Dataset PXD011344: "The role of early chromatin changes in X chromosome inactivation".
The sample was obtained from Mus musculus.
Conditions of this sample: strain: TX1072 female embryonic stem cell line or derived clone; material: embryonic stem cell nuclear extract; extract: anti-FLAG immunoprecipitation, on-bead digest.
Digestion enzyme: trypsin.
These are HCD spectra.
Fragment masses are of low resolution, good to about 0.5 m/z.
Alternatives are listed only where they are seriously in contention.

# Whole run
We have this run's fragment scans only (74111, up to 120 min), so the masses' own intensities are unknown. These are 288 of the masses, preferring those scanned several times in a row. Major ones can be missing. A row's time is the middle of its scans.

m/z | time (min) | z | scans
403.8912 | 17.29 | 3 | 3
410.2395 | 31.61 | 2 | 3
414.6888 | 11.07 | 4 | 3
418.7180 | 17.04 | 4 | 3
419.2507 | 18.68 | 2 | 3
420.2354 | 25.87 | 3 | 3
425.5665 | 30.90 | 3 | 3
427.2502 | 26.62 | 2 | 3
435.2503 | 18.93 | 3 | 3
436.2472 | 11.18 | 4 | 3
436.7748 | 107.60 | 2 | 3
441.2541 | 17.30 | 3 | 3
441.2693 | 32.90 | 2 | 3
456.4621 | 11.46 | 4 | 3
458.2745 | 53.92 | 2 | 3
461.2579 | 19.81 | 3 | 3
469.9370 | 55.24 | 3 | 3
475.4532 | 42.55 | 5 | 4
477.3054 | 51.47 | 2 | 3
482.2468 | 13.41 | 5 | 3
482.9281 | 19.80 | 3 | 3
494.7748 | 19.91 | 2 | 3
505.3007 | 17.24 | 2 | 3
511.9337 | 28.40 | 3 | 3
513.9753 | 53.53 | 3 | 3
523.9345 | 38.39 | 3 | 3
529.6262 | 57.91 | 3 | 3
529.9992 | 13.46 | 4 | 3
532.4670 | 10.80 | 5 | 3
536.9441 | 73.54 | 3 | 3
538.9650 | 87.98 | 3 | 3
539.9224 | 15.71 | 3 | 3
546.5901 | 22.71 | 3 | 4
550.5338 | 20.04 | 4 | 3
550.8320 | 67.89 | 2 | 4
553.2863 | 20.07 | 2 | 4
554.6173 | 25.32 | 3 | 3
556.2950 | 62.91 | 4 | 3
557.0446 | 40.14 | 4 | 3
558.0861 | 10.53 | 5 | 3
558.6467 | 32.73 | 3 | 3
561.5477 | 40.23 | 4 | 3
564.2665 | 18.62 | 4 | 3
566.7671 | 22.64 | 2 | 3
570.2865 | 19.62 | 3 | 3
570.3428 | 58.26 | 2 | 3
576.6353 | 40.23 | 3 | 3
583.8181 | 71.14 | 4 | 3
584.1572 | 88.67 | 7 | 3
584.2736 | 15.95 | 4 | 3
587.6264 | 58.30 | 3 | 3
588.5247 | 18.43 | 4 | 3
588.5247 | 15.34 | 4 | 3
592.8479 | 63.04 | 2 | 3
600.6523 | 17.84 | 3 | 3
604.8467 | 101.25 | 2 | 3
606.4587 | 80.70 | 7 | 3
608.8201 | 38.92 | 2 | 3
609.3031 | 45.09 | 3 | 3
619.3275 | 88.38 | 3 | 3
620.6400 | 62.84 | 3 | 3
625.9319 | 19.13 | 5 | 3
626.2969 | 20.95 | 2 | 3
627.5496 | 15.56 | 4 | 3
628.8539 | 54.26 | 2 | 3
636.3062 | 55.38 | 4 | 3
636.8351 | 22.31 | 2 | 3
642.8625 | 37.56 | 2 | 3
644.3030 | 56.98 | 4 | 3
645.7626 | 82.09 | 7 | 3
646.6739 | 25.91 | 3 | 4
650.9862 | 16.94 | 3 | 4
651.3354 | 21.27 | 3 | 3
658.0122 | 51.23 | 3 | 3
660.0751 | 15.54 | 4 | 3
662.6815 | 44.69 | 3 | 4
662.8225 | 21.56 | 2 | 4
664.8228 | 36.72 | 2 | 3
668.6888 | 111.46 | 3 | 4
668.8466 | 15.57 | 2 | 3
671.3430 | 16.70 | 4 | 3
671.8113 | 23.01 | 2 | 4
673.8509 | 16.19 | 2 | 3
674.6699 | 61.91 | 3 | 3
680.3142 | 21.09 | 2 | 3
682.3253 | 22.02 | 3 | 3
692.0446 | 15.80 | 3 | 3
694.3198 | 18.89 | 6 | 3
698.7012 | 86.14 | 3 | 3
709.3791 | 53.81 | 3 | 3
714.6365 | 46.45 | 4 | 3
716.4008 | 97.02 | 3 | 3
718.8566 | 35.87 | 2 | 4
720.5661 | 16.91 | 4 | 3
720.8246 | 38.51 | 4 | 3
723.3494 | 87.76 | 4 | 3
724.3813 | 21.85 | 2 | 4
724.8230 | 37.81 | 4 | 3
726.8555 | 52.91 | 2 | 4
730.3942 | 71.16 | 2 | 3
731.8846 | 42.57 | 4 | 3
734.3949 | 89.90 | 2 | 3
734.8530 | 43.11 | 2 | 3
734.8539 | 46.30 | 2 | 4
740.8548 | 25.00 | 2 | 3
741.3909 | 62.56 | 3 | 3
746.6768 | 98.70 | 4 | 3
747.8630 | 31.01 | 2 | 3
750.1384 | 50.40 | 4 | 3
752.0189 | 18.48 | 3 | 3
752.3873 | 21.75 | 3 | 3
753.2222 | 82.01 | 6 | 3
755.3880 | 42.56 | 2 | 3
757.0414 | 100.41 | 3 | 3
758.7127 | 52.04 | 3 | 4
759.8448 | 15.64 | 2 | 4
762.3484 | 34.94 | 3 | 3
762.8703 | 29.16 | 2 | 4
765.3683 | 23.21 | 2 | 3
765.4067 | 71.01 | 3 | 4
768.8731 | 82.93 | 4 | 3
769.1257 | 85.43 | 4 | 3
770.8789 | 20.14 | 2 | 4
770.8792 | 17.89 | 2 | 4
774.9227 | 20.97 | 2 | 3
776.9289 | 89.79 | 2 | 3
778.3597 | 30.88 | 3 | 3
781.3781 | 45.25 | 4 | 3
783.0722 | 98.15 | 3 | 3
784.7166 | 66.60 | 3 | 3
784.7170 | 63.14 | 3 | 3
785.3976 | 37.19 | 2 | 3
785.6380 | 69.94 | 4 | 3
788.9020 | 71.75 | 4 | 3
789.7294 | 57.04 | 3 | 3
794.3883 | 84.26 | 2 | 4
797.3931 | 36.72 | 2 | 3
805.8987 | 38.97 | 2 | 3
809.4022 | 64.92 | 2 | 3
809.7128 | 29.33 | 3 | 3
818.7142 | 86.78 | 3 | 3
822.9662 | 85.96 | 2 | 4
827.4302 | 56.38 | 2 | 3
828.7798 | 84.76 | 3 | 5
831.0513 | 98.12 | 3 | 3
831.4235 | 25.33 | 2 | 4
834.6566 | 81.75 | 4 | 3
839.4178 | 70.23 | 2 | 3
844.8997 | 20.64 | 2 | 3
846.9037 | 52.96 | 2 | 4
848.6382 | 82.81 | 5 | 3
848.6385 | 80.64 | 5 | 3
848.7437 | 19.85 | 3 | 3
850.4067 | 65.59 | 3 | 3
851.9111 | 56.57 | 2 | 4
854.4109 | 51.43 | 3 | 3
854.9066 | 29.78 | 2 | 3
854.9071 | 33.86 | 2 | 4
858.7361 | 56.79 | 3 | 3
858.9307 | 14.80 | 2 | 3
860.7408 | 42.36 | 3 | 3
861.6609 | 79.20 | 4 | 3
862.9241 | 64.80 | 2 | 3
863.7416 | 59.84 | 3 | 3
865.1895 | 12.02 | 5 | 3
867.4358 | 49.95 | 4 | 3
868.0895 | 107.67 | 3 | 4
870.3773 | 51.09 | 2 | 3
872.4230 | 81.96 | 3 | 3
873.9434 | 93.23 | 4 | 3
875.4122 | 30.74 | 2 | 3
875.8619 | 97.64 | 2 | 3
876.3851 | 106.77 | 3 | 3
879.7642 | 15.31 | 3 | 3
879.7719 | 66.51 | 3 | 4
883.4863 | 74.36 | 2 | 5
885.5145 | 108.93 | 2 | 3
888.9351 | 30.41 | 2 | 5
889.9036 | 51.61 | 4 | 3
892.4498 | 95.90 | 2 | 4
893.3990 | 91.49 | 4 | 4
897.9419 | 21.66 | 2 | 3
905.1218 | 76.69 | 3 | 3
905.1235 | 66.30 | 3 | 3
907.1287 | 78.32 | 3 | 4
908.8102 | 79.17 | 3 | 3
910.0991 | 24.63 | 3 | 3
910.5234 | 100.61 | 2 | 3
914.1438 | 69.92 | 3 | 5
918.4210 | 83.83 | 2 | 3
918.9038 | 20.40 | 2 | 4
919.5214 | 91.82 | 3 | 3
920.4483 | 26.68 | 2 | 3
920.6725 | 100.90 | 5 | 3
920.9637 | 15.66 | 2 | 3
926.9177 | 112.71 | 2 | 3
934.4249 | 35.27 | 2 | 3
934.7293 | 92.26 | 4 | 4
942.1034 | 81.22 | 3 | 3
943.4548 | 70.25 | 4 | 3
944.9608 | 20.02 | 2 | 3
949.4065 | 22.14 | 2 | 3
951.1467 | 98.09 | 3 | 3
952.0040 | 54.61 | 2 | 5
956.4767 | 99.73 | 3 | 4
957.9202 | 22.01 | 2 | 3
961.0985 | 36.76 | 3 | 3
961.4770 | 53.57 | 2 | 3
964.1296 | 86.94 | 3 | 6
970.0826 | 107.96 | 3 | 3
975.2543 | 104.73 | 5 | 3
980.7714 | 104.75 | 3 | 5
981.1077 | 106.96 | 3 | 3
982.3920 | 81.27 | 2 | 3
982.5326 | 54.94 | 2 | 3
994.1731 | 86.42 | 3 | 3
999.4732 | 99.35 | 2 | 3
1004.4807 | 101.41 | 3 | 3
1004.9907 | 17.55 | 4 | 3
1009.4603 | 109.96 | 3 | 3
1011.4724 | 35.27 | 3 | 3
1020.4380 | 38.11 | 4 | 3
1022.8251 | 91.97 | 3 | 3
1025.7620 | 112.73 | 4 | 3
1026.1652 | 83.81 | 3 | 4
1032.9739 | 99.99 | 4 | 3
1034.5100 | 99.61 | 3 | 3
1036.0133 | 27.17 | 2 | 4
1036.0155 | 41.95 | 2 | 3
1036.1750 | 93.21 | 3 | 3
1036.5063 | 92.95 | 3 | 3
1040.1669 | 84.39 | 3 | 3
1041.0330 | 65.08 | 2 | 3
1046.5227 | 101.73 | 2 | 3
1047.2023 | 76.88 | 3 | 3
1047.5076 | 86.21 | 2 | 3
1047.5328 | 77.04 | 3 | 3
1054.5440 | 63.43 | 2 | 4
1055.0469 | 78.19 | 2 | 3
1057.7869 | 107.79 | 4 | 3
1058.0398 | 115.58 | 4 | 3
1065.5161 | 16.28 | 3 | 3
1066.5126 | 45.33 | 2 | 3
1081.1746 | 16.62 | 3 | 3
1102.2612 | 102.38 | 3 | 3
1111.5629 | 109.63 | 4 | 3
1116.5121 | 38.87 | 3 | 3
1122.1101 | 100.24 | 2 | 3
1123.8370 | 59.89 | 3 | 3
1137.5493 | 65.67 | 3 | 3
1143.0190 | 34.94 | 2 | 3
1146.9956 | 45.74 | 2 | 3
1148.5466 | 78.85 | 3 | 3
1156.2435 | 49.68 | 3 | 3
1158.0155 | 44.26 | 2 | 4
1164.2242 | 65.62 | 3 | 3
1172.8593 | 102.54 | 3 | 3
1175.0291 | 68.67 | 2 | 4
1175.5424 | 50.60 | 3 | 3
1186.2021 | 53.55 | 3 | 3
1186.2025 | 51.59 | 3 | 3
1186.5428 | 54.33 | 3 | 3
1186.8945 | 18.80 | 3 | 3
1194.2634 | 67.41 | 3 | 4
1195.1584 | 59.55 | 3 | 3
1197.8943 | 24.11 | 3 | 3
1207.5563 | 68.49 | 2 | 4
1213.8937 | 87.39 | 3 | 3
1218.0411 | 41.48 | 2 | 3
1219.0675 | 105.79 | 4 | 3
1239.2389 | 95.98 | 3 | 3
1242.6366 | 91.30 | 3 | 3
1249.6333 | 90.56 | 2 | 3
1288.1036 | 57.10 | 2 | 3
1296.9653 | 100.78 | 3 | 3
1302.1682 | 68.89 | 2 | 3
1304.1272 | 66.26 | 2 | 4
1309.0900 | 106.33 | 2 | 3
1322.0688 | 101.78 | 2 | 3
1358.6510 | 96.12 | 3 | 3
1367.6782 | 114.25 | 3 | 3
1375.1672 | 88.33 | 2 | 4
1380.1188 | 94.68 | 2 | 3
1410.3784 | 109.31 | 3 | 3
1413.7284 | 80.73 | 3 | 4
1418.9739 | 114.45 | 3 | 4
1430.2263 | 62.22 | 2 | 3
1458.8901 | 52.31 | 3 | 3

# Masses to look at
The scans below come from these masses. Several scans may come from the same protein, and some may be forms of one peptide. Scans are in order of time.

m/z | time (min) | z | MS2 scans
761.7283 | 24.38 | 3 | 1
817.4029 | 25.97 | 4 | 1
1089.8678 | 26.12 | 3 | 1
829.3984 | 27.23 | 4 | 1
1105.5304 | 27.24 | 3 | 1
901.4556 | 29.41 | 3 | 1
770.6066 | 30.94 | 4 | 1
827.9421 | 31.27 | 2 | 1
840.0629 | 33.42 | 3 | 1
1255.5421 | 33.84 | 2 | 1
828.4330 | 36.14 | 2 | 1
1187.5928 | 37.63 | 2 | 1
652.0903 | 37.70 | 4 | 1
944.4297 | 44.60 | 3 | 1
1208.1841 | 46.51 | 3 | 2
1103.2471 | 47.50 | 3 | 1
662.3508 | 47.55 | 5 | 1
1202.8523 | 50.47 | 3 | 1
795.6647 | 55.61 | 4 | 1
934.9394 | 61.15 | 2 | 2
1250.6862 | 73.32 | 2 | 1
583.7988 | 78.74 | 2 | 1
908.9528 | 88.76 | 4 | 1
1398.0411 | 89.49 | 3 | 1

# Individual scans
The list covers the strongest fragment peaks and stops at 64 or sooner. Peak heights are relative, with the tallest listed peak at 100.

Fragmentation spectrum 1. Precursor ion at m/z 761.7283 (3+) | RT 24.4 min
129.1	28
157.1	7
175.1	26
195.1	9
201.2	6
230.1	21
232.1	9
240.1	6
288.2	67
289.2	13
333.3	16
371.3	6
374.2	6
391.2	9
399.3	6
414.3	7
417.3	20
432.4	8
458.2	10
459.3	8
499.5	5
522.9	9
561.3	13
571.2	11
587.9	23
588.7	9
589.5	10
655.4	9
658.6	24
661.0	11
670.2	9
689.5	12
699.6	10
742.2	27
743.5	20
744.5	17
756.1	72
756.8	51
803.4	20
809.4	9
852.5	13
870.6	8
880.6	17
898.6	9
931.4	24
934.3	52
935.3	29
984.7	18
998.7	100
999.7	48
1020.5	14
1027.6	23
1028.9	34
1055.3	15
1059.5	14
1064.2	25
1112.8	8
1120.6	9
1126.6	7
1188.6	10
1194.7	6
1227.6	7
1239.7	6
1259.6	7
Interpreted peaks: b18^2 998.7, prec-H2O^3 756.1, y2 288.2, b17^2 934.3, a1 129.1, y1 175.1, y19^2 1064.2, y12^2 658.6, y9-NH3 1027.6, y3 417.3, b19^2 or y19-H2O^2 1055.3, y9^2 522.9, b5 655.4, b10 1126.6, y1-H2O 157.1, b3 414.3, b11 1239.7, y3-H2O 399.3
Matches:
1) RQEQLSPEGTLPASRTDEIR (almost certain, 99%)

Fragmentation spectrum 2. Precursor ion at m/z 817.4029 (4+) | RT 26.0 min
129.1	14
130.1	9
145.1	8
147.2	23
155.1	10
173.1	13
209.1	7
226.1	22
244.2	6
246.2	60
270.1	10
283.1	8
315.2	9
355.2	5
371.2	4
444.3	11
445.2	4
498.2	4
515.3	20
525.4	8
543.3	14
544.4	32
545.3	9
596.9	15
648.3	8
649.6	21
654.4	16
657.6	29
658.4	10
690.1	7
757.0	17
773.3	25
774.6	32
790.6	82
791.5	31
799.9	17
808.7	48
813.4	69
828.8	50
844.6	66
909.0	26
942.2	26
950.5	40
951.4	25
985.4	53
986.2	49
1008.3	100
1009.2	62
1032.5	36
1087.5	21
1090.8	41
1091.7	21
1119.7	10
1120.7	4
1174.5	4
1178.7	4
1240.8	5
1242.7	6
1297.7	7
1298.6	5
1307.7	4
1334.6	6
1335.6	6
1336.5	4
Interpreted peaks: b30^3 1008.3, y16^2 790.6, b16^2 844.6, y2 246.2, b19^2 985.4, y24^3 828.8, b21^2 1090.8, y10 950.5, y30^3 or b10-NH3 1032.5, y11^2 544.4, b19^3 657.6, y26^3 909.0, y27^3 942.2, b22^3 773.3, y10 iso1 951.4, y1 147.2, b3-H2O 226.1, y11 1087.5, y13^2 649.6, y5 515.3, b12^2 or y20^3 654.4, y18^3 596.9, b6 543.3, y1-H2O 129.1, b2 173.1, b5 444.3, b2-H2O 155.1, b4 315.2, b10^2 or b6-H2O 525.4, a2 145.1, y13 1297.7, b3 244.2, y13 iso1 1298.6, b11 1178.7, b5 iso1 445.2, y5-NH3 498.2, b12 1307.7
Matches:
1) ATAAEVLKHQEETAHAPGQPLHCSTGSPGDVK (almost certain, 99%)

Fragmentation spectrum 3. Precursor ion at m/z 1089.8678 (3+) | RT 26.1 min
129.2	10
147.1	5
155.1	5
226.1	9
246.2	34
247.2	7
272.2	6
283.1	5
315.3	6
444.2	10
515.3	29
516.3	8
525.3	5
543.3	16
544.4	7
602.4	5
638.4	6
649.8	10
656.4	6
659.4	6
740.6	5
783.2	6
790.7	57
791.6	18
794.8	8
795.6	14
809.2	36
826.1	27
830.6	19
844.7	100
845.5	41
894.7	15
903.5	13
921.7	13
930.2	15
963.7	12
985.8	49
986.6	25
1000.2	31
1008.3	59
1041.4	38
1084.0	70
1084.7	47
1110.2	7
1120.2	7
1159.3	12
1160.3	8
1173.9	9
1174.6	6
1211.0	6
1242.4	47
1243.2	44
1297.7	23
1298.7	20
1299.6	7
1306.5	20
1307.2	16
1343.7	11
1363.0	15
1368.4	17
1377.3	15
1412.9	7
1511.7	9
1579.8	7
Interpreted peaks: b16^2 844.7, y16^2 790.7, b19^2 985.8, y24^2 1242.4, b15^2 809.2, y2 246.2, y5 515.3, y17^2 826.1, y13 1297.7, y13 iso1 1298.7, y25^2 1306.5, b6 543.3, y26^2 1363.0, y18^2 894.7, y19^2 930.2, b18^2 or b9 921.7, b9-H2O 903.5, b22^2 1159.3, y1-H2O 129.2, y13^2 649.8, b5 444.2, y23^2 1173.9, b3-H2O 226.1, b30^2 1511.7, y5 iso1 516.3, y16 1579.8, b7 656.4, y7 659.4, b4 315.3, b7-H2O 638.4, b6^2 272.2, y6 602.4, b14^2 740.6, y1 147.1, b2-H2O 155.1
Matches:
1) ATAAEVLKHQEETAHAPGQPLHCSTGSPGDVK as its M+1 isotope (more likely than not, 75%)
2) ATAAEVLKHQEETAHAPGQ[Deamidated]PLHCSTGSPGDVK (less likely, 5%)
A deamidated peptide is hard to tell from a heavier isotope of the unmodified one.

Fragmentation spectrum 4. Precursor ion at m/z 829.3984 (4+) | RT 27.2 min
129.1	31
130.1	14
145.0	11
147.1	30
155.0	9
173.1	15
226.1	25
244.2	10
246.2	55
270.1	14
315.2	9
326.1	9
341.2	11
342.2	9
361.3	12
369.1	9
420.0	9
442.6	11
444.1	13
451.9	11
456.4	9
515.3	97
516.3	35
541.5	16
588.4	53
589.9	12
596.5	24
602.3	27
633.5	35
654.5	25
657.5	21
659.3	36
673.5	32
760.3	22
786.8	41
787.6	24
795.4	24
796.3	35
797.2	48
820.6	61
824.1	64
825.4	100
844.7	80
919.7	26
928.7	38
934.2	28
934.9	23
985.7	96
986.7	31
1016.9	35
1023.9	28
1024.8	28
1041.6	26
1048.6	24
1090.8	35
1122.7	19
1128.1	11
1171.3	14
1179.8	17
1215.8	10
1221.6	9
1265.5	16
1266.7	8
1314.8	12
Relative to scan 2, the neutral mass is about 47.98 Da heavier. The peaks in common include that scan's b4, b5, b19^2, b19^3, b21^2, y1, y2 and y5. Moved by the same mass, divided by the ion's charge: that scan's y13^2 to 673.5.
Interpreted peaks: y5 515.3, b19^2 985.7, b16^2 or y24^3 844.7, y2 246.2, y7 659.3, b21^2 1090.8, y5 iso1 516.3, y13^2 673.5, y1-H2O 129.1, y1 147.1, b27^3 934.2, y6 602.3, b3-H2O 226.1, b12^2 654.5, y8 760.3, b19^3 657.5, b2 173.1, b5 444.1, b11^2 589.9, y3 361.3, a2 145.0, b3 244.2, b4 315.2, b2-H2O 155.0
Matches:
1) ATAAEVLKHQEETAHAPGQPLHC[Trioxidation]STGSPGDVK (highly likely, 85%)

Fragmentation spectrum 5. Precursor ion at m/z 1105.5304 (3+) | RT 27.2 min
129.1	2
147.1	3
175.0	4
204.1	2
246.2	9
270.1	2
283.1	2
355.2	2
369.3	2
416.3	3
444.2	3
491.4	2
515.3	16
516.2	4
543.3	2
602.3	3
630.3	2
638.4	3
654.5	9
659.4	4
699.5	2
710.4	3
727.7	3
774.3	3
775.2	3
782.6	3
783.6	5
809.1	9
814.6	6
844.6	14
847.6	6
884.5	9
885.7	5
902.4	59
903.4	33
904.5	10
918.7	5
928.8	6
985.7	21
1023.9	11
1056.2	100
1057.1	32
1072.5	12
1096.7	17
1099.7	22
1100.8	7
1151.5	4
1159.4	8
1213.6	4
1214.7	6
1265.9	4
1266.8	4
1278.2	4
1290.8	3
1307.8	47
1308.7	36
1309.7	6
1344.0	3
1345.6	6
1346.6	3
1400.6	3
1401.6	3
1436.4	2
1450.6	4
The same neutral mass as scan 4, in a different charge state and at about the same time. The peaks in common include that scan's b5, b12^2, y1, y2, y5, y6 and y7.
Interpreted peaks: b12 1307.8, b12 iso1 1308.7, prec-H2O^3 1099.7, b19^2 or b29^3 985.7, y5 515.3, b16^2 844.6, b30^3 1023.9, b12^2 654.5, b15^2 809.1, y2 246.2, b22^2 1159.4, y13 1345.6, y16^2 814.6, y7 659.4, b24^2 1278.2, y5 iso1 516.2, b5 444.2, y13 iso1 1346.6, y6 602.3, y1 147.1, b7-H2O 638.4, b27^2 1400.6, b6 543.3, y1-H2O 129.1, y27^2 1436.4
Matches:
1) ATAAEVLKHQEETAHAPGQPLHC[Trioxidation]STGSPGDVK (highly likely, 85%)

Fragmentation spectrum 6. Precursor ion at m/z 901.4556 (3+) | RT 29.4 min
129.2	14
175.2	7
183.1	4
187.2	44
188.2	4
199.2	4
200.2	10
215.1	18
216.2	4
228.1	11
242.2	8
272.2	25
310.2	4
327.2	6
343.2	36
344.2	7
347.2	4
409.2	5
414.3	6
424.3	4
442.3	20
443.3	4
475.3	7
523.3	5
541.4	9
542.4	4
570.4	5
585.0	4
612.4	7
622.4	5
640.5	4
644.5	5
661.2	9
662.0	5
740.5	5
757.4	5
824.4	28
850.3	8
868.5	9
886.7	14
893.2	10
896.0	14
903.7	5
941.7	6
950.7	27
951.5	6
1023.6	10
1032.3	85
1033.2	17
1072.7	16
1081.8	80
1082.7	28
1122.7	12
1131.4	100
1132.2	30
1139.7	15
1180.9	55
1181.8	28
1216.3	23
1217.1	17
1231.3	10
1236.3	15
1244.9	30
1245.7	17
Interpreted peaks: y19^2 1131.4, y17^2 1032.3, y18^2 1081.8, y20^2 1180.9, a2 187.2, b3 343.2, y21^2 1244.9, y9 1082.7, y16^2 950.7, b4 442.3, b2 215.1, y18-H2O^2 1072.7, y10 1139.7, y1-H2O 129.2, y10-NH3 or y19-NH3^2 1122.7, y2-H2O 200.2, b5 541.4, y7 868.5, y4 475.3, a4 414.3, b6-H2O 622.4, y10^2 570.4, b5-H2O 523.3, y6 740.5, b6 640.5, y3 347.2, b4 iso1 443.3, b4-H2O 424.3, b5 iso1 542.4
Matches:
1) TLQVVVYEEEEEDGTLKQHKEAK (almost certain, 99%)

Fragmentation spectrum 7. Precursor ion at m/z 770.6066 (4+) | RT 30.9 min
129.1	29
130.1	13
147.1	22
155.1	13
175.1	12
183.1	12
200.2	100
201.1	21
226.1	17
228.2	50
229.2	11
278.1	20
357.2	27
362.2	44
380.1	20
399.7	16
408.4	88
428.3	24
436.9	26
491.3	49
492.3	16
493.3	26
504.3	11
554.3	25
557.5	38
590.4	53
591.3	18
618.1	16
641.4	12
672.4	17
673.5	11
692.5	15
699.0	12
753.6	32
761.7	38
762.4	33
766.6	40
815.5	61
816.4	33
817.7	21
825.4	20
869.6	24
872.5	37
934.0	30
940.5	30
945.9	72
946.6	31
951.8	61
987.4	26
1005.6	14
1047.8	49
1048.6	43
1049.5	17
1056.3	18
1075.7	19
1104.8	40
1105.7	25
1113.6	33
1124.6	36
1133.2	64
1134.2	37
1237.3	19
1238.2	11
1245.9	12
Interpreted peaks: a2 200.2, y7^2 408.4, b19^2 1133.2, y24^3 951.8, y7 815.5, y5 590.4, b2 228.2, y4 491.3, b17^2 1047.8, y3 362.2, b18^2 1104.8, y8 872.5, y7 iso1 816.4, y1-H2O or y2-H2O^2 129.1, b3 357.2, y8^2 436.9, y1 147.1, y5 iso1 591.3, y4 iso1 492.3, b17^3 699.0, b21^2 1245.9, b4 504.3
Matches:
1) NLEFYHEDVRKSDVECENGPQVESQK (highly likely, 90%)

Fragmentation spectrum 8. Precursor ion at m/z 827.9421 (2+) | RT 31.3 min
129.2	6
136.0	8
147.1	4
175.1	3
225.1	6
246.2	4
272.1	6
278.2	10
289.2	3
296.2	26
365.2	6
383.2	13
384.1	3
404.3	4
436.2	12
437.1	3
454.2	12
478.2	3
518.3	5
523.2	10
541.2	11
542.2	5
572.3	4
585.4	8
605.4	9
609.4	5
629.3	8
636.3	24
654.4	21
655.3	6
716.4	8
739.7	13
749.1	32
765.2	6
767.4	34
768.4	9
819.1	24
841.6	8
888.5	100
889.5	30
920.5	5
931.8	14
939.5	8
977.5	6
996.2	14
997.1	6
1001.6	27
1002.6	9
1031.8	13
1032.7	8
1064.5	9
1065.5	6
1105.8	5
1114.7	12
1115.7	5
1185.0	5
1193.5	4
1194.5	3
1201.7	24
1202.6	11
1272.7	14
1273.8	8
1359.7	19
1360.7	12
Interpreted peaks: y9 888.5, b8 767.4, y15^2 749.1, y9 iso1 889.5, y10 1001.6, b3 296.2, b7-H2O 636.3, prec-H2O^2 819.1, y12 1201.7, b7 654.4, y14 1359.7, y13 1272.7, b4 383.2, y14 iso1 1360.7, b5 454.2, y11 1114.7, b5-H2O 436.2, y12 iso1 1202.6, b6 541.2, b6-H2O 523.2, b3-H2O 278.2, b8 iso1 768.4, y10 iso1 1002.6, y6 605.4, y13 iso1 1273.8, b4-H2O 365.2, b7 iso1 655.3, y1-H2O 129.2, y11 iso1 1115.7, b6 iso1 542.2, y5 518.3, y1 147.1, y4 404.3, b4 iso1 384.1, b5-H2O iso1 437.1
Matches:
1) SAHSASLIPSVSNGSLK (almost certain, 99%)

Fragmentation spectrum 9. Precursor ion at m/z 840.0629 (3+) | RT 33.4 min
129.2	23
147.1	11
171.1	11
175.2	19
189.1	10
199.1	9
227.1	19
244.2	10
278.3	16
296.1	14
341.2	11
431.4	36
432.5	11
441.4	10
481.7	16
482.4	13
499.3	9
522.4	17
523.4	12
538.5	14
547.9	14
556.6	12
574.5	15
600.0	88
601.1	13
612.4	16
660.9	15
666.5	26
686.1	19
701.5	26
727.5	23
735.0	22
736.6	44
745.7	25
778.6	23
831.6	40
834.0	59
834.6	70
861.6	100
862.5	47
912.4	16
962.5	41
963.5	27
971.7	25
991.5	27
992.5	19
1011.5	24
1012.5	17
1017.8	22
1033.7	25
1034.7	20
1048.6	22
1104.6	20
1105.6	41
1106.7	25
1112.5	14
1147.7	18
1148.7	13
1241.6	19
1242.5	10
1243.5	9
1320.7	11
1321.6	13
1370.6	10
Interpreted peaks: y7 861.6, prec-H2O^3 834.0, y7 iso1 862.5, y8 962.5, y7^2 431.4, y8 iso1 963.5, y9 1033.7, b9 1011.5, b14^2 778.6, y9 iso1 1034.7, y1 175.2, b12^2 686.1, b11 1241.6, y10 1147.7, y4 522.4, b9 iso1 1012.5, b11-H2O^2 612.4, y10^2 574.5, b10 1112.5, y10 iso1 1148.7, b2-H2O 171.1, b2 189.1, b11 iso1 1242.5, b12 1370.6
Matches:
1) TSECRADTFTEENATPNKSLFR as its M+1 isotope (almost certain, 99%)

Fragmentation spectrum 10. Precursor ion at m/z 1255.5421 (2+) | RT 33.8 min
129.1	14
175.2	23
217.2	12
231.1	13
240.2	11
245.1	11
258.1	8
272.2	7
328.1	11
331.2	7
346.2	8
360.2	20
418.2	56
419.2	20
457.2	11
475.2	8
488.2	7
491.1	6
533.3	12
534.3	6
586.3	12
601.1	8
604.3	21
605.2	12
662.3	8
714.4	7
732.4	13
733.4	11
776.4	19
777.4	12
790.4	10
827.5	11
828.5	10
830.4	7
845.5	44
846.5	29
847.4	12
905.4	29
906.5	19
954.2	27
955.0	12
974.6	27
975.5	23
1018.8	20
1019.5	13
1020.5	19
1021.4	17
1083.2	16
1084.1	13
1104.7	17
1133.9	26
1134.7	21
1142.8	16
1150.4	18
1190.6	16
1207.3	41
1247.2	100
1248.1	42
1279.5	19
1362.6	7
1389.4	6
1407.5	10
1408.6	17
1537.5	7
Interpreted peaks: y4 418.2, b7 845.5, y8 905.4, b7 iso1 846.5, y16^2 954.2, b8 974.6, y1 175.2, b5 604.3, y17^2 1018.8, y4 iso1 419.2, y7 776.4, y8 iso1 906.5, y9 1020.5, y18^2 1083.2, b6 732.4, y7 iso1 777.4, a2 217.2, y5 533.3, b5-H2O 586.3, b2 245.1, b3-H2O 328.1, b4-H2O 457.2, b7-H2O 827.5, y12 1407.5, b4 475.2, b3 346.2, y6 662.3, y3 331.2, b6-H2O 714.4, y12-H2O 1389.4, y5 iso1 534.3
Matches:
1) MLTEEKIEEEEEDENEDSGVR (almost certain, 99%)

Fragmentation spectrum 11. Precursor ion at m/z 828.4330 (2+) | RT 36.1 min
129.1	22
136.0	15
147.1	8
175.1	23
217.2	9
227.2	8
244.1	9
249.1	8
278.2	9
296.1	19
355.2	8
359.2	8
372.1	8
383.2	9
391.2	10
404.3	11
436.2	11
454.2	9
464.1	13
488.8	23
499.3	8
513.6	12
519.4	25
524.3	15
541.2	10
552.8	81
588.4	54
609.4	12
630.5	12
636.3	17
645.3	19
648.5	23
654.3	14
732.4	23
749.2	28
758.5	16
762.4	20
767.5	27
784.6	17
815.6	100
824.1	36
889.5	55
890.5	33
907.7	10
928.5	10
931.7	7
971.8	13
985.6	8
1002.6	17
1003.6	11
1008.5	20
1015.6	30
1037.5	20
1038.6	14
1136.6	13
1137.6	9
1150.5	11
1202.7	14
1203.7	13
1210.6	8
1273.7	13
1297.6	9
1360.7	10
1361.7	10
Compared with scan 8, this peptide measures about 0.98 Da heavier. Shared peaks include that scan's b3, b4, b5, b6, b7, b8, y1 and y4.
Interpreted peaks: y9 889.5, y6-H2O 588.4, y9 iso1 890.5, b8 767.5, y5 519.4, y1-H2O 129.1, b3 296.1, b7-H2O 636.3, y10 1002.6, b7 654.3, y12 1202.7, y13 1273.7, y12 iso1 1203.7, y10 iso1 1003.6, b5-H2O 436.2, y4 404.3, b6 541.2, y14 1360.7, b5 454.2, b3-H2O 278.2, b4 383.2, y1 147.1, a4 355.2, y10-NH3 985.6
Matches:
1) SAHSASLIPSVSN[Deamidated]GSLK (highly likely, 95%)

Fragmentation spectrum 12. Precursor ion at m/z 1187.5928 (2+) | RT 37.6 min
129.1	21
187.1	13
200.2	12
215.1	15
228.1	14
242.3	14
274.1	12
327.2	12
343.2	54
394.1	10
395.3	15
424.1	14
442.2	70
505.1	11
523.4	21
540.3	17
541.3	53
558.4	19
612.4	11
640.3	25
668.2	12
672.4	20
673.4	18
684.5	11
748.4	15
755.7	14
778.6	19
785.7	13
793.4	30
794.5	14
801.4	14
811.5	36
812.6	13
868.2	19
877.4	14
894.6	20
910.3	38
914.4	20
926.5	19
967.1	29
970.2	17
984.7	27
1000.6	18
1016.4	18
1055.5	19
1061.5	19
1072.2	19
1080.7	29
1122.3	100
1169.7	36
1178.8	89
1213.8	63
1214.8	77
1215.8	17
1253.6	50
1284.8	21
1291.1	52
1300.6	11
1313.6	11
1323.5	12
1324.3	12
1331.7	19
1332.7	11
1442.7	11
Relative to scan 6, this peptide measures about 328.17 Da lighter. Shared peaks include scan 6's b2, b3, b4, b5 and b6. Shifted by that mass, divided by the ion's charge: scan 6's y7 to 540.3 (y4 here), y10 to 811.5 (y7 here), y19^2 to 967.1 (y16^2 here), y20^2 to 1016.4 (y17^2 here), y21^2 to 1080.7 (y18^2 here).
Interpreted peaks: prec-H2O^2 1178.8, b4 442.2, b3 343.2, b5 541.3, y7 811.5, y7-H2O 793.4, y16^2 967.1, y18^2 1080.7, b6 640.3, y1-H2O 129.1, b5-H2O 523.4, b8-H2O 914.4, b9 1061.5, y8 926.5, y9 1055.5, y17^2 1016.4, y4 540.3, b2 215.1, y7-H2O iso1 794.5, a2 187.1, y7 iso1 812.6, y12 1442.7, y11 1313.6, a6 612.4, y3-H2O 394.1
Matches:
1) TLQVVVYEEEEEDGTLKQHK (almost certain, 99%)

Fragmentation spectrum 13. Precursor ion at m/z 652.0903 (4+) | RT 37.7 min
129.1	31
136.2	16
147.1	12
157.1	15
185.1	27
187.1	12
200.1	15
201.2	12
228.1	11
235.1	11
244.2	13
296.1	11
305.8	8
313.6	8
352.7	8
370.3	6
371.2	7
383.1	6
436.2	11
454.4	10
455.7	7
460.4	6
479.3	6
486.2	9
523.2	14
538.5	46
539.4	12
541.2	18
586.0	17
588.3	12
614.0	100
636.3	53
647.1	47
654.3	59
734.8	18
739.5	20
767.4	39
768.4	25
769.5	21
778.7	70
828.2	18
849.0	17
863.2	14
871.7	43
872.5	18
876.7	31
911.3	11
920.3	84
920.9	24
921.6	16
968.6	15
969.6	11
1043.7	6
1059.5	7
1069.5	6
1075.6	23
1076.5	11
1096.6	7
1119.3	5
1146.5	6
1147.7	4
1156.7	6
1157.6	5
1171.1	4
Against scan 11, the neutral mass is about 949.48 Da heavier. Shared peaks include that scan's b3, b4, b6, b7, b8 and y1.
Interpreted peaks: y18^3 614.0, y18^2 920.3, y15^2 778.7, b7 654.3, b7-H2O 636.3, y17^2 871.7, b8 767.4, y1-H2O 129.1, b8 iso1 768.4, y14^2 734.8, y16^2 828.2, b6 541.2, y9 968.6, b6-H2O 523.2, y1 147.1, y6-H2O 588.3, y2-NH3 187.1, b5-H2O 436.2, y9 iso1 969.6, b5^2 228.1, b3 296.1, y10 1096.6, b4 383.1
Matches:
1) SAHSASLIPSVSN[Deamidated]GSLKFQSPPHAGK (highly likely, 85%)

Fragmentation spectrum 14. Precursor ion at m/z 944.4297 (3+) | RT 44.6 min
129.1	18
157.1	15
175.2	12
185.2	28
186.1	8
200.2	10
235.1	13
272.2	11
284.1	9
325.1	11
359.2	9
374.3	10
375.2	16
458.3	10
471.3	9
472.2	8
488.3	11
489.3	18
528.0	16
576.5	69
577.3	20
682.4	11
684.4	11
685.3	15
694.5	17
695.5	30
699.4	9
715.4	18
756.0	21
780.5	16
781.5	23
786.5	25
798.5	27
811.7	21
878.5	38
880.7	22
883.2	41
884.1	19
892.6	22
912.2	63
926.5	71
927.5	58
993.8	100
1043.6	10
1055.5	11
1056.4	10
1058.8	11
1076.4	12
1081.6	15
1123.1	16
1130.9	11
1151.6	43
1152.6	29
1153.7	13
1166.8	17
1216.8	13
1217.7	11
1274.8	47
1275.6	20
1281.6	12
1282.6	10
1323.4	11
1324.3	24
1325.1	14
Interpreted peaks: y10^2 576.5, y24^2 1274.8, y10 1151.6, y25^3 883.2, y10 iso1 1152.6, b2 185.2, y7 786.5, y25^2 1324.3, y6 715.4, y22^2 1166.8, y9^2 528.0, y21^2 or b22^2 1123.1, a2 or y1-H2O 157.1, y1 175.2, y2 272.2, y4 458.3, b3 284.1, y3 359.2
Matches:
1) ALVDTSCSSNRDCGASLPHMAQEVSPR (almost certain, 99%)

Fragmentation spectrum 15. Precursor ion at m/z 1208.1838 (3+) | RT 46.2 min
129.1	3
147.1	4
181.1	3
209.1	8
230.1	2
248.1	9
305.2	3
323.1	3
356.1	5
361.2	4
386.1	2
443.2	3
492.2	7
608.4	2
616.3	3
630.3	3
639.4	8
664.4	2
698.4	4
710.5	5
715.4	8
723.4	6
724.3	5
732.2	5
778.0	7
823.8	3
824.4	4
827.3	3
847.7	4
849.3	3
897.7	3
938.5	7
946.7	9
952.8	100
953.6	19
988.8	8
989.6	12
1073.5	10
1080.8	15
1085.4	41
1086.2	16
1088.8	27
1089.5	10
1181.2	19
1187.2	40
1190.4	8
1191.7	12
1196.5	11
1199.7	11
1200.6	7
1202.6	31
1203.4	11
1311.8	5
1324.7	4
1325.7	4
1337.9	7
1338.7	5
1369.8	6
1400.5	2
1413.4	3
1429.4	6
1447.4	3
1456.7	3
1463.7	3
Interpreted peaks: y17^2 952.8, prec-H2O^3 1202.6, y20^2 1088.8, b20^2 1080.8, b28-H2O^3 989.6, b22^2 1199.7, b9 1073.5, y2 248.1, b2 209.1, y5 639.4, b6 715.4, y4 492.2, y6 710.5, y12 1325.7, y3 361.2, y1 147.1, b13 1447.4, y1-H2O 129.1, b3-H2O 305.2, b3 323.1, b26^2 1400.5, y2-H2O 230.1
Matches:
1) HANM[Oxidation]NMNEDGESTPSSPSEEHTATDNIAFMITK (about even, 55%)
2) HANMNM[Oxidation]NEDGESTPSSPSEEHTATDNIAFMITK (about even, 45%)
Too few site-determining ions to place the modification firmly.

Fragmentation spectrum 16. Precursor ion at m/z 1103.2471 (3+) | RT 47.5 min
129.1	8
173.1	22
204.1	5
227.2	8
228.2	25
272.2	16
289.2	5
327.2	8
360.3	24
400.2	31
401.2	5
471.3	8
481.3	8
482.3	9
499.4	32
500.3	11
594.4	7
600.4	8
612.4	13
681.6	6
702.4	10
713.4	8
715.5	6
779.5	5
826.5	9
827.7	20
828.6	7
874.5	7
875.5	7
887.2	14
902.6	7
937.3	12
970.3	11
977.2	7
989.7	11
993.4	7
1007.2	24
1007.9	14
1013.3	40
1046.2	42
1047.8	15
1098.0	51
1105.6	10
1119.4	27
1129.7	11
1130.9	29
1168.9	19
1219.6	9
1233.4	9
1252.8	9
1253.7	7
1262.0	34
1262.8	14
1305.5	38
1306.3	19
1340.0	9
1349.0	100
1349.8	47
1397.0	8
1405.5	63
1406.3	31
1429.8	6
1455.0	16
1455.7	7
Interpreted peaks: y25^2 1349.0, y26^2 1405.5, y29^3 1046.2, y28^3 1013.3, y24^2 1305.5, y23^2 1262.0, b5 499.4, b4 400.2, y20^2 1119.4, y3 360.3, b2 173.1, y21^2 1168.9, y27^2 1455.0, b3 272.2, y16^2 887.2, b6 612.4, y10 1129.7, b5 iso1 500.3, y27^3 970.3, y6 702.4, b5-NH3 482.3, y23-H2O^2 1252.8, y22^2 1233.4, b9-NH3 826.5, b5-H2O 481.3, y1-H2O 129.1, a5 471.3, y8 902.6, y18^2 993.4, b6-H2O 594.4, y13^2 715.5, y13 1429.8
Matches:
1) TAVQVLSSGEVHDIVSQKGQDVQTVNIDGRK (almost certain, 99%)

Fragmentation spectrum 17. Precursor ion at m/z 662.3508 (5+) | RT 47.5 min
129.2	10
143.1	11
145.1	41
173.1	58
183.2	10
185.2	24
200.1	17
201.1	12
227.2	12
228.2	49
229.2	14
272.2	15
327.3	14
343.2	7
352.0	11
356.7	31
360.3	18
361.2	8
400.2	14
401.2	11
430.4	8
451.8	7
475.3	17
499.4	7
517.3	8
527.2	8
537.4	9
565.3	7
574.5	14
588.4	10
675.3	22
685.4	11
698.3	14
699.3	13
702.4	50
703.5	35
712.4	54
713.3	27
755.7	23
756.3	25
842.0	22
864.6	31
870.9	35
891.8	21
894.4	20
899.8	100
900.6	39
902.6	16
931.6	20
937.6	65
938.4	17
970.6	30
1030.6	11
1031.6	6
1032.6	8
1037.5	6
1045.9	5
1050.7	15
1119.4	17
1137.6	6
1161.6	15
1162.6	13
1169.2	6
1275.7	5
The same neutral mass as scan 16, in a different charge state and at about the same time. The peaks in common include scan 16's b2, b3, b4, b5, y3, y6, y8 and y20^2.
Interpreted peaks: y25^3 899.8, y26^3 937.6, b2 173.1, y6 702.4, a2 145.1, y24^3 870.9, y3 360.3, y4 475.3, y20^2 1119.4, y8 902.6, b3 272.2, y19^2 1050.7, b4 400.2, y9 1030.6, y6^2 352.0, y6-NH3 685.4, y1-H2O 129.2, y5 588.4, b20^2 1032.6, y10^2 565.3, b5 499.4, y3-NH3 343.2, y8^2 451.8, y9 iso1 1031.6
Matches:
1) TAVQVLSSGEVHDIVSQKGQDVQTVNIDGRK (almost certain, 99%)

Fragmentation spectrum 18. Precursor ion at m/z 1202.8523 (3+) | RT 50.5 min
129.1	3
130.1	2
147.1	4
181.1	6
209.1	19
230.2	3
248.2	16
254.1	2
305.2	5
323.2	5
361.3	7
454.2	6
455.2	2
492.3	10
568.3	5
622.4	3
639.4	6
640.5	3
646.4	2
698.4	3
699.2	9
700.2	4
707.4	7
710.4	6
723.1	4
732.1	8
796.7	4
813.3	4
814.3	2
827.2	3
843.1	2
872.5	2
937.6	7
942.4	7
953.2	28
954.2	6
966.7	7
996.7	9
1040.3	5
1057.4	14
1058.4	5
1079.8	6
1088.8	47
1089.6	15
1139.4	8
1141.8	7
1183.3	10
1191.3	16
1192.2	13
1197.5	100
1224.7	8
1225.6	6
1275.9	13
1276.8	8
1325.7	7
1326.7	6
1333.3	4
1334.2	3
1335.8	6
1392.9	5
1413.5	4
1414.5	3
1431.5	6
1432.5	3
Interpreted peaks: y20^2 1088.8, y17^2 953.2, b2 209.1, y2 248.2, b9 1057.4, y24^2 1275.9, y4 492.3, y18^2 996.7, b6 699.2, y21^2 1139.4, y11 1224.7, y12 1325.7, y3 361.3, b8 942.4, y8 937.6, y11 iso1 1225.6, y12 iso1 1326.7, y6 710.4, y5 639.4, b4 454.2, b13 1431.5, b5 568.3, b3-H2O 305.2, b9 iso1 1058.4, b3 323.2, b7 813.3, y25^2 1333.3, y1 147.1, b13-H2O 1413.5, b6 iso1 700.2, y2-H2O 230.2, y1-H2O 129.1, b13 iso1 1432.5, y5 iso1 640.5, b7 iso1 814.3, b4 iso1 455.2
Matches:
1) HANMNMNEDGESTPSSPSEEHTATDNIAFMITK (almost certain, 99%)

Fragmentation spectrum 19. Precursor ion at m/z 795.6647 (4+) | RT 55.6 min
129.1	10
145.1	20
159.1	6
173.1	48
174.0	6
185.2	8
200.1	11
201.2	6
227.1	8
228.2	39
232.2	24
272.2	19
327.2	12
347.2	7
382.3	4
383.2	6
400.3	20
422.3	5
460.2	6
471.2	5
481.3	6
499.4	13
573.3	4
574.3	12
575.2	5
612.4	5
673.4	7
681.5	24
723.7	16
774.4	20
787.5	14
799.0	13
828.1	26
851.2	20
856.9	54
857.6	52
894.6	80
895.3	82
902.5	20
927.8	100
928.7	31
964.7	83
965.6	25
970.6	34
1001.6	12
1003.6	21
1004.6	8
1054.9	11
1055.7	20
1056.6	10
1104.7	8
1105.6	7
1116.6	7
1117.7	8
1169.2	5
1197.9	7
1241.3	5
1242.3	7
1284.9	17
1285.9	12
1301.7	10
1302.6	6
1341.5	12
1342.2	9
Relative to scan 17, this peptide measures about 128.09 Da lighter. Recurring here: that scan's b2, b3, b4 and b5. Shifted by that mass: scan 17's y3 to 232.2 (y2 here), y4 to 347.2 (y3 here), y5 to 460.2 (y4 here), y6 to 574.3 (y5 here), y8 to 774.4 (y7 here).
Interpreted peaks: y26^3 927.8, y25^3 894.6, y24^3 856.9, b2 173.1, y27^3 970.6, y23^3 828.1, y2 232.2, b4 400.3, a2 145.1, y8 902.5, y7 774.4, b3 272.2, y24^2 1284.9, y22^3 799.0, b5 499.4, y5 574.3, y25^2 1341.5, y9 1001.6, y19^2 1054.9, y12 1301.7, y20^2 1104.7, y10 1116.6, y6 673.4, y3 347.2, y22^2 1197.9, b4-NH3 383.2, y12 iso1 1302.6, b5-H2O 481.3, y4 460.2, a5 471.2, y23^2 1241.3, y21^2 1169.2, b9^2 422.3, b6 612.4, y5 iso1 575.2, b4-H2O 382.3
Matches:
1) TAVQVLSSGEVHDIVSQKGQDVQTVNIDGR (almost certain, 99%)

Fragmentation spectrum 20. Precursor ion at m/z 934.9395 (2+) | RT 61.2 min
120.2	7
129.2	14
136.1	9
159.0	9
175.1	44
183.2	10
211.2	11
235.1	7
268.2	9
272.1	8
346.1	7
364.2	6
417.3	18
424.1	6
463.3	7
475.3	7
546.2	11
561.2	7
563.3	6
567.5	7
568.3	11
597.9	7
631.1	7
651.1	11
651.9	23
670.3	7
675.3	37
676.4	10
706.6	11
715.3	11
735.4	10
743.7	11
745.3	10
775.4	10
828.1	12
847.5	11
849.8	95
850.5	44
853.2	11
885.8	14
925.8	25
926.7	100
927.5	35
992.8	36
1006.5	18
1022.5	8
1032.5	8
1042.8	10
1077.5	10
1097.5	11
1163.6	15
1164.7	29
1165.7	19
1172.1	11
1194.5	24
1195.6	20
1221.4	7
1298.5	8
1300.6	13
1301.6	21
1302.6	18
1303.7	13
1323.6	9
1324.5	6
Interpreted peaks: y1 175.1, y5 675.3, prec-H2O^2 925.8, b10 1194.5, b10 iso1 1195.6, y3 417.3, a1 129.2, y4 546.2, b7 847.5, y5 iso1 676.4, b11 1323.6, y10 1298.5, y8 1022.5, immonium F 120.2, y9-H2O^2 567.5, b10^2 597.9, b11 iso1 1324.5, b7^2 424.1
Matches:
1) RLSTIFEECDEELER (almost certain, 99%)

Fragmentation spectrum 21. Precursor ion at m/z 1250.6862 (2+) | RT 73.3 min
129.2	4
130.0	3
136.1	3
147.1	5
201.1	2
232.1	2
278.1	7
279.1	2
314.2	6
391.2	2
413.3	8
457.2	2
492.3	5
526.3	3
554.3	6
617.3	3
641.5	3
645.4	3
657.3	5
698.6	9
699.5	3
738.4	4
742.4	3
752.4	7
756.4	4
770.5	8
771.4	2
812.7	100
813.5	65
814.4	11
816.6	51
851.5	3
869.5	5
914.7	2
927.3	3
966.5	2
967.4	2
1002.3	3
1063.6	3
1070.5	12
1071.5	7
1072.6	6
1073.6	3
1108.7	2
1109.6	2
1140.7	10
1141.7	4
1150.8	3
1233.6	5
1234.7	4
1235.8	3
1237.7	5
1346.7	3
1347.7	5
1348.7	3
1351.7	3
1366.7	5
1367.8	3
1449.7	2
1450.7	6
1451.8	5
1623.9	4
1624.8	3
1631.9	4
Interpreted peaks: y16^2 816.6, y11 1140.7, b7 770.5, b4 413.3, b7-H2O 752.4, b3 314.2, y1 147.1, b8 869.5, y13 1366.7, y16 1631.9, y11 iso1 1141.7, y1-H2O 129.2, b6 641.5, b8-H2O 851.5, b5 526.3, a7 742.4, y13 iso1 1367.8, y6 645.4, b10 1063.6, y22^2 1150.8, b2 201.1, b7 iso1 771.4, b9 966.5
Matches:
1) SLLVLDEVPPAPEPPTSISPASRK (almost certain, 99%)

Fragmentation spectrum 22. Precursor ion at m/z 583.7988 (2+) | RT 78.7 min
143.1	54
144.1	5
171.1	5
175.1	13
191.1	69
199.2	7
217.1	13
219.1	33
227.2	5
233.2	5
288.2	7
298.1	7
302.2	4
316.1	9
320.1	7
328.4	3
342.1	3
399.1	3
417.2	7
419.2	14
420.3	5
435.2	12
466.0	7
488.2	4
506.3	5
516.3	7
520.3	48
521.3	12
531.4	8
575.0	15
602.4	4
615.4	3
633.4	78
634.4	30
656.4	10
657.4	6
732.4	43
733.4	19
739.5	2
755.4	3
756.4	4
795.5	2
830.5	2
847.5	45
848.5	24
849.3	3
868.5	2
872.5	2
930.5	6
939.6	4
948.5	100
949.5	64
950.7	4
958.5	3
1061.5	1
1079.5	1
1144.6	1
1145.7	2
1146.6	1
Interpreted peaks: y8 948.5, y5 633.4, a2 191.1, y8 iso1 949.5, y4 520.3, y7 847.5, y6 732.4, b2 219.1, y5 iso1 634.4, y7 iso1 848.5, y6 iso1 733.4, prec-H2O^2 575.0, y3 419.2, y1 175.1, y4 iso1 521.3, b4 435.2, b3 320.1, y2 288.2, b4-H2O 417.2, b5-H2O 516.3, y8-H2O 930.5, a5 506.3, y3 iso1 420.3, b3-H2O 302.2, y5-H2O 615.4, y7-NH3 830.5, y9-H2O 1061.5, y9 1079.5
Matches:
1) SMTDVLTMLR (almost certain, 99%)

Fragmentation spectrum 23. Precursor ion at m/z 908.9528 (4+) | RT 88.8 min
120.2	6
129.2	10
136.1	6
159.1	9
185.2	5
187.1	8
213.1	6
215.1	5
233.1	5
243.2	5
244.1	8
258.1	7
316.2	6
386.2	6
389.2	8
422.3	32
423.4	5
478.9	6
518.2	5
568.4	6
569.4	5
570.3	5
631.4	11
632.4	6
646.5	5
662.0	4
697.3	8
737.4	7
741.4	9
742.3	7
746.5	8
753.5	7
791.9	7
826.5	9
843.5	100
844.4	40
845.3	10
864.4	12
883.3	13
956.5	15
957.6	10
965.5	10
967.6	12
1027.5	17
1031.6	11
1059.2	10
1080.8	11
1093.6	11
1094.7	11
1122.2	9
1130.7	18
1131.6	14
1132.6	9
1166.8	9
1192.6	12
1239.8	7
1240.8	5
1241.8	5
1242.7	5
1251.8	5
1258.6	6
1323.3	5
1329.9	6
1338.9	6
Interpreted peaks: y7 843.5, y7 iso1 844.4, y7^2 422.3, y10 1130.7, y9 1027.5, y8 956.5, y10 iso1 1131.6, y5 631.4, b22-H2O^2 1093.6, y1-H2O 129.2, b21^2 1059.2, y8 iso1 957.6, b23-H2O^2 1122.2, a2 159.1, b2 187.1, y6 746.5, y3 389.2, y2-NH3 258.1, a8 737.4, y8^2 478.9, b27^2 1338.9, y5 iso1 632.4, immonium F 120.2, y11 1258.6, b25^2 1251.8, b25-H2O^2 1242.7, y4 518.2
Matches:
1) VSFSSSGLNSLEGEINKGPNVSGLQCAIPDLENQK as its M+1 isotope (about even, 40%)
2) VSFSSSGLN[Deamidated]SLEGEINKGPNVSGLQCAIPDLENQK (less likely, 35%)
3) VSFSSSGLNSLEGEIN[Deamidated]KGPNVSGLQCAIPDLENQK (less likely, 5%)
4) VSFSSSGLNSLEGEINKGPN[Deamidated]VSGLQCAIPDLENQK (less likely, 5%)

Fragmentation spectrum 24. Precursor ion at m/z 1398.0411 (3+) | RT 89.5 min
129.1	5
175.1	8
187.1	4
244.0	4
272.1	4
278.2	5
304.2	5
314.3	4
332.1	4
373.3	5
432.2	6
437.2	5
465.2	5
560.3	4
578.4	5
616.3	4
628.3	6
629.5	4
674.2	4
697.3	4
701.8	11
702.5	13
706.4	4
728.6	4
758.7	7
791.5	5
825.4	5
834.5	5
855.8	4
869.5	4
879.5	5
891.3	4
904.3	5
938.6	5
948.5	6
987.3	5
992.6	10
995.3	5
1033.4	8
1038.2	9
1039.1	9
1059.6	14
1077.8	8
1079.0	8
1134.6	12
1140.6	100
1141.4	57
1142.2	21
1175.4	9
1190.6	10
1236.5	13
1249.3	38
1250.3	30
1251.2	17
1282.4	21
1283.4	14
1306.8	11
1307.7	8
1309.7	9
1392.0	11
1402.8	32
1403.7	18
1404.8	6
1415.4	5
Interpreted peaks: y12 1402.8, y12 iso1 1403.7, prec-H2O^3 1392.0, y12^2 701.8, y10 1190.6, y19^2 or y29^3 1038.2, y20-H2O^2 or y20-NH3^2 1079.0, y1-H2O 129.1, y4 465.2, y5 578.4, b9 879.5, y7 834.5, y6 706.4, y5-H2O 560.3
Matches:
1) VSFSSSGLNSLEGEINKGPNVSGLQCAIPDLENQKLNFGK as its M+1 isotope (more likely than not, 80%)
2) VSFSSSGLNSLEGEIN[Deamidated]KGPNVSGLQCAIPDLENQKLNFGK (less likely, 5%)
A deamidated peptide is hard to tell from a heavier isotope of the unmodified one.

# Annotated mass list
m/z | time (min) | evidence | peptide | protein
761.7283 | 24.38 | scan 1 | RQEQLSPEGTLPASRTDEIR | Skt
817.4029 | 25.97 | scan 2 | ATAAEVLKHQEETAHAPGQPLHCSTGSPGDVK | Skt
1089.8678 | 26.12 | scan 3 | ATAAEVLKHQEETAHAPGQPLHCSTGSPGDVK as its M+1 isotope (uncertain) | Skt, if the peptide is right
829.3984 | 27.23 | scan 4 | ATAAEVLKHQEETAHAPGQPLHC[Trioxidation]STGSPGDVK | Skt
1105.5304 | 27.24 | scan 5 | ATAAEVLKHQEETAHAPGQPLHC[Trioxidation]STGSPGDVK | Skt
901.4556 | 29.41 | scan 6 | TLQVVVYEEEEEDGTLKQHKEAK | Skt
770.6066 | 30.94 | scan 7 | NLEFYHEDVRKSDVECENGPQVESQK | Skt
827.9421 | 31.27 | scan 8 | SAHSASLIPSVSNGSLK | Skt
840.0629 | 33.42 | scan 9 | TSECRADTFTEENATPNKSLFR as its M+1 isotope | Skt
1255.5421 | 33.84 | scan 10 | MLTEEKIEEEEEDENEDSGVR | Skt
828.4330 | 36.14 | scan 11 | SAHSASLIPSVSN[Deamidated]GSLK | Skt
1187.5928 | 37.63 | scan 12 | TLQVVVYEEEEEDGTLKQHK | Skt
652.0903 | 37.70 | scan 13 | SAHSASLIPSVSN[Deamidated]GSLKFQSPPHAGK | Skt
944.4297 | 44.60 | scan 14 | ALVDTSCSSNRDCGASLPHMAQEVSPR | Skt
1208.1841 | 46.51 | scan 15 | HANM[Oxidation]NMNEDGESTPSSPSEEHTATDNIAFMITK (site uncertain) | Skt
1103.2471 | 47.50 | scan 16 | TAVQVLSSGEVHDIVSQKGQDVQTVNIDGRK | Skt
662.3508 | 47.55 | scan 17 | TAVQVLSSGEVHDIVSQKGQDVQTVNIDGRK | Skt
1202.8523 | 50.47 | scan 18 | HANMNMNEDGESTPSSPSEEHTATDNIAFMITK | Skt
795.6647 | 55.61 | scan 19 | TAVQVLSSGEVHDIVSQKGQDVQTVNIDGR | Skt
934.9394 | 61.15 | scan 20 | RLSTIFEECDEELER | Skt
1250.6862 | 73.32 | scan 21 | SLLVLDEVPPAPEPPTSISPASRK | Skt
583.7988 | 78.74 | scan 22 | SMTDVLTMLR | Skt
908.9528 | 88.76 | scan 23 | VSFSSSGLNSLEGEINKGPNVSGLQCAIPDLENQK as its M+1 isotope (modification uncertain) | Skt
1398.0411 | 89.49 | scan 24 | VSFSSSGLNSLEGEINKGPNVSGLQCAIPDLENQKLNFGK as its M+1 isotope (uncertain) | Skt

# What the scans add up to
- Scans 1, 2, 4, 5, 6, 7, 8, 9, 10, 11, 12, 13, 14, 15, 16, 17, 18, 19, 20, 21, 22, 23 and 24: 18 peptides of Sickle tail protein (Skt, A2AQ25). These scans cover residues 809-818, 843-874, 1181-1206, 1234-1255, 1268-1307, 1362-1425, 1464-1499, 1601-1623, 1642-1661, 1689-1739 and 1849-1874 of its 1946 residues. Scan 3 may belong here too.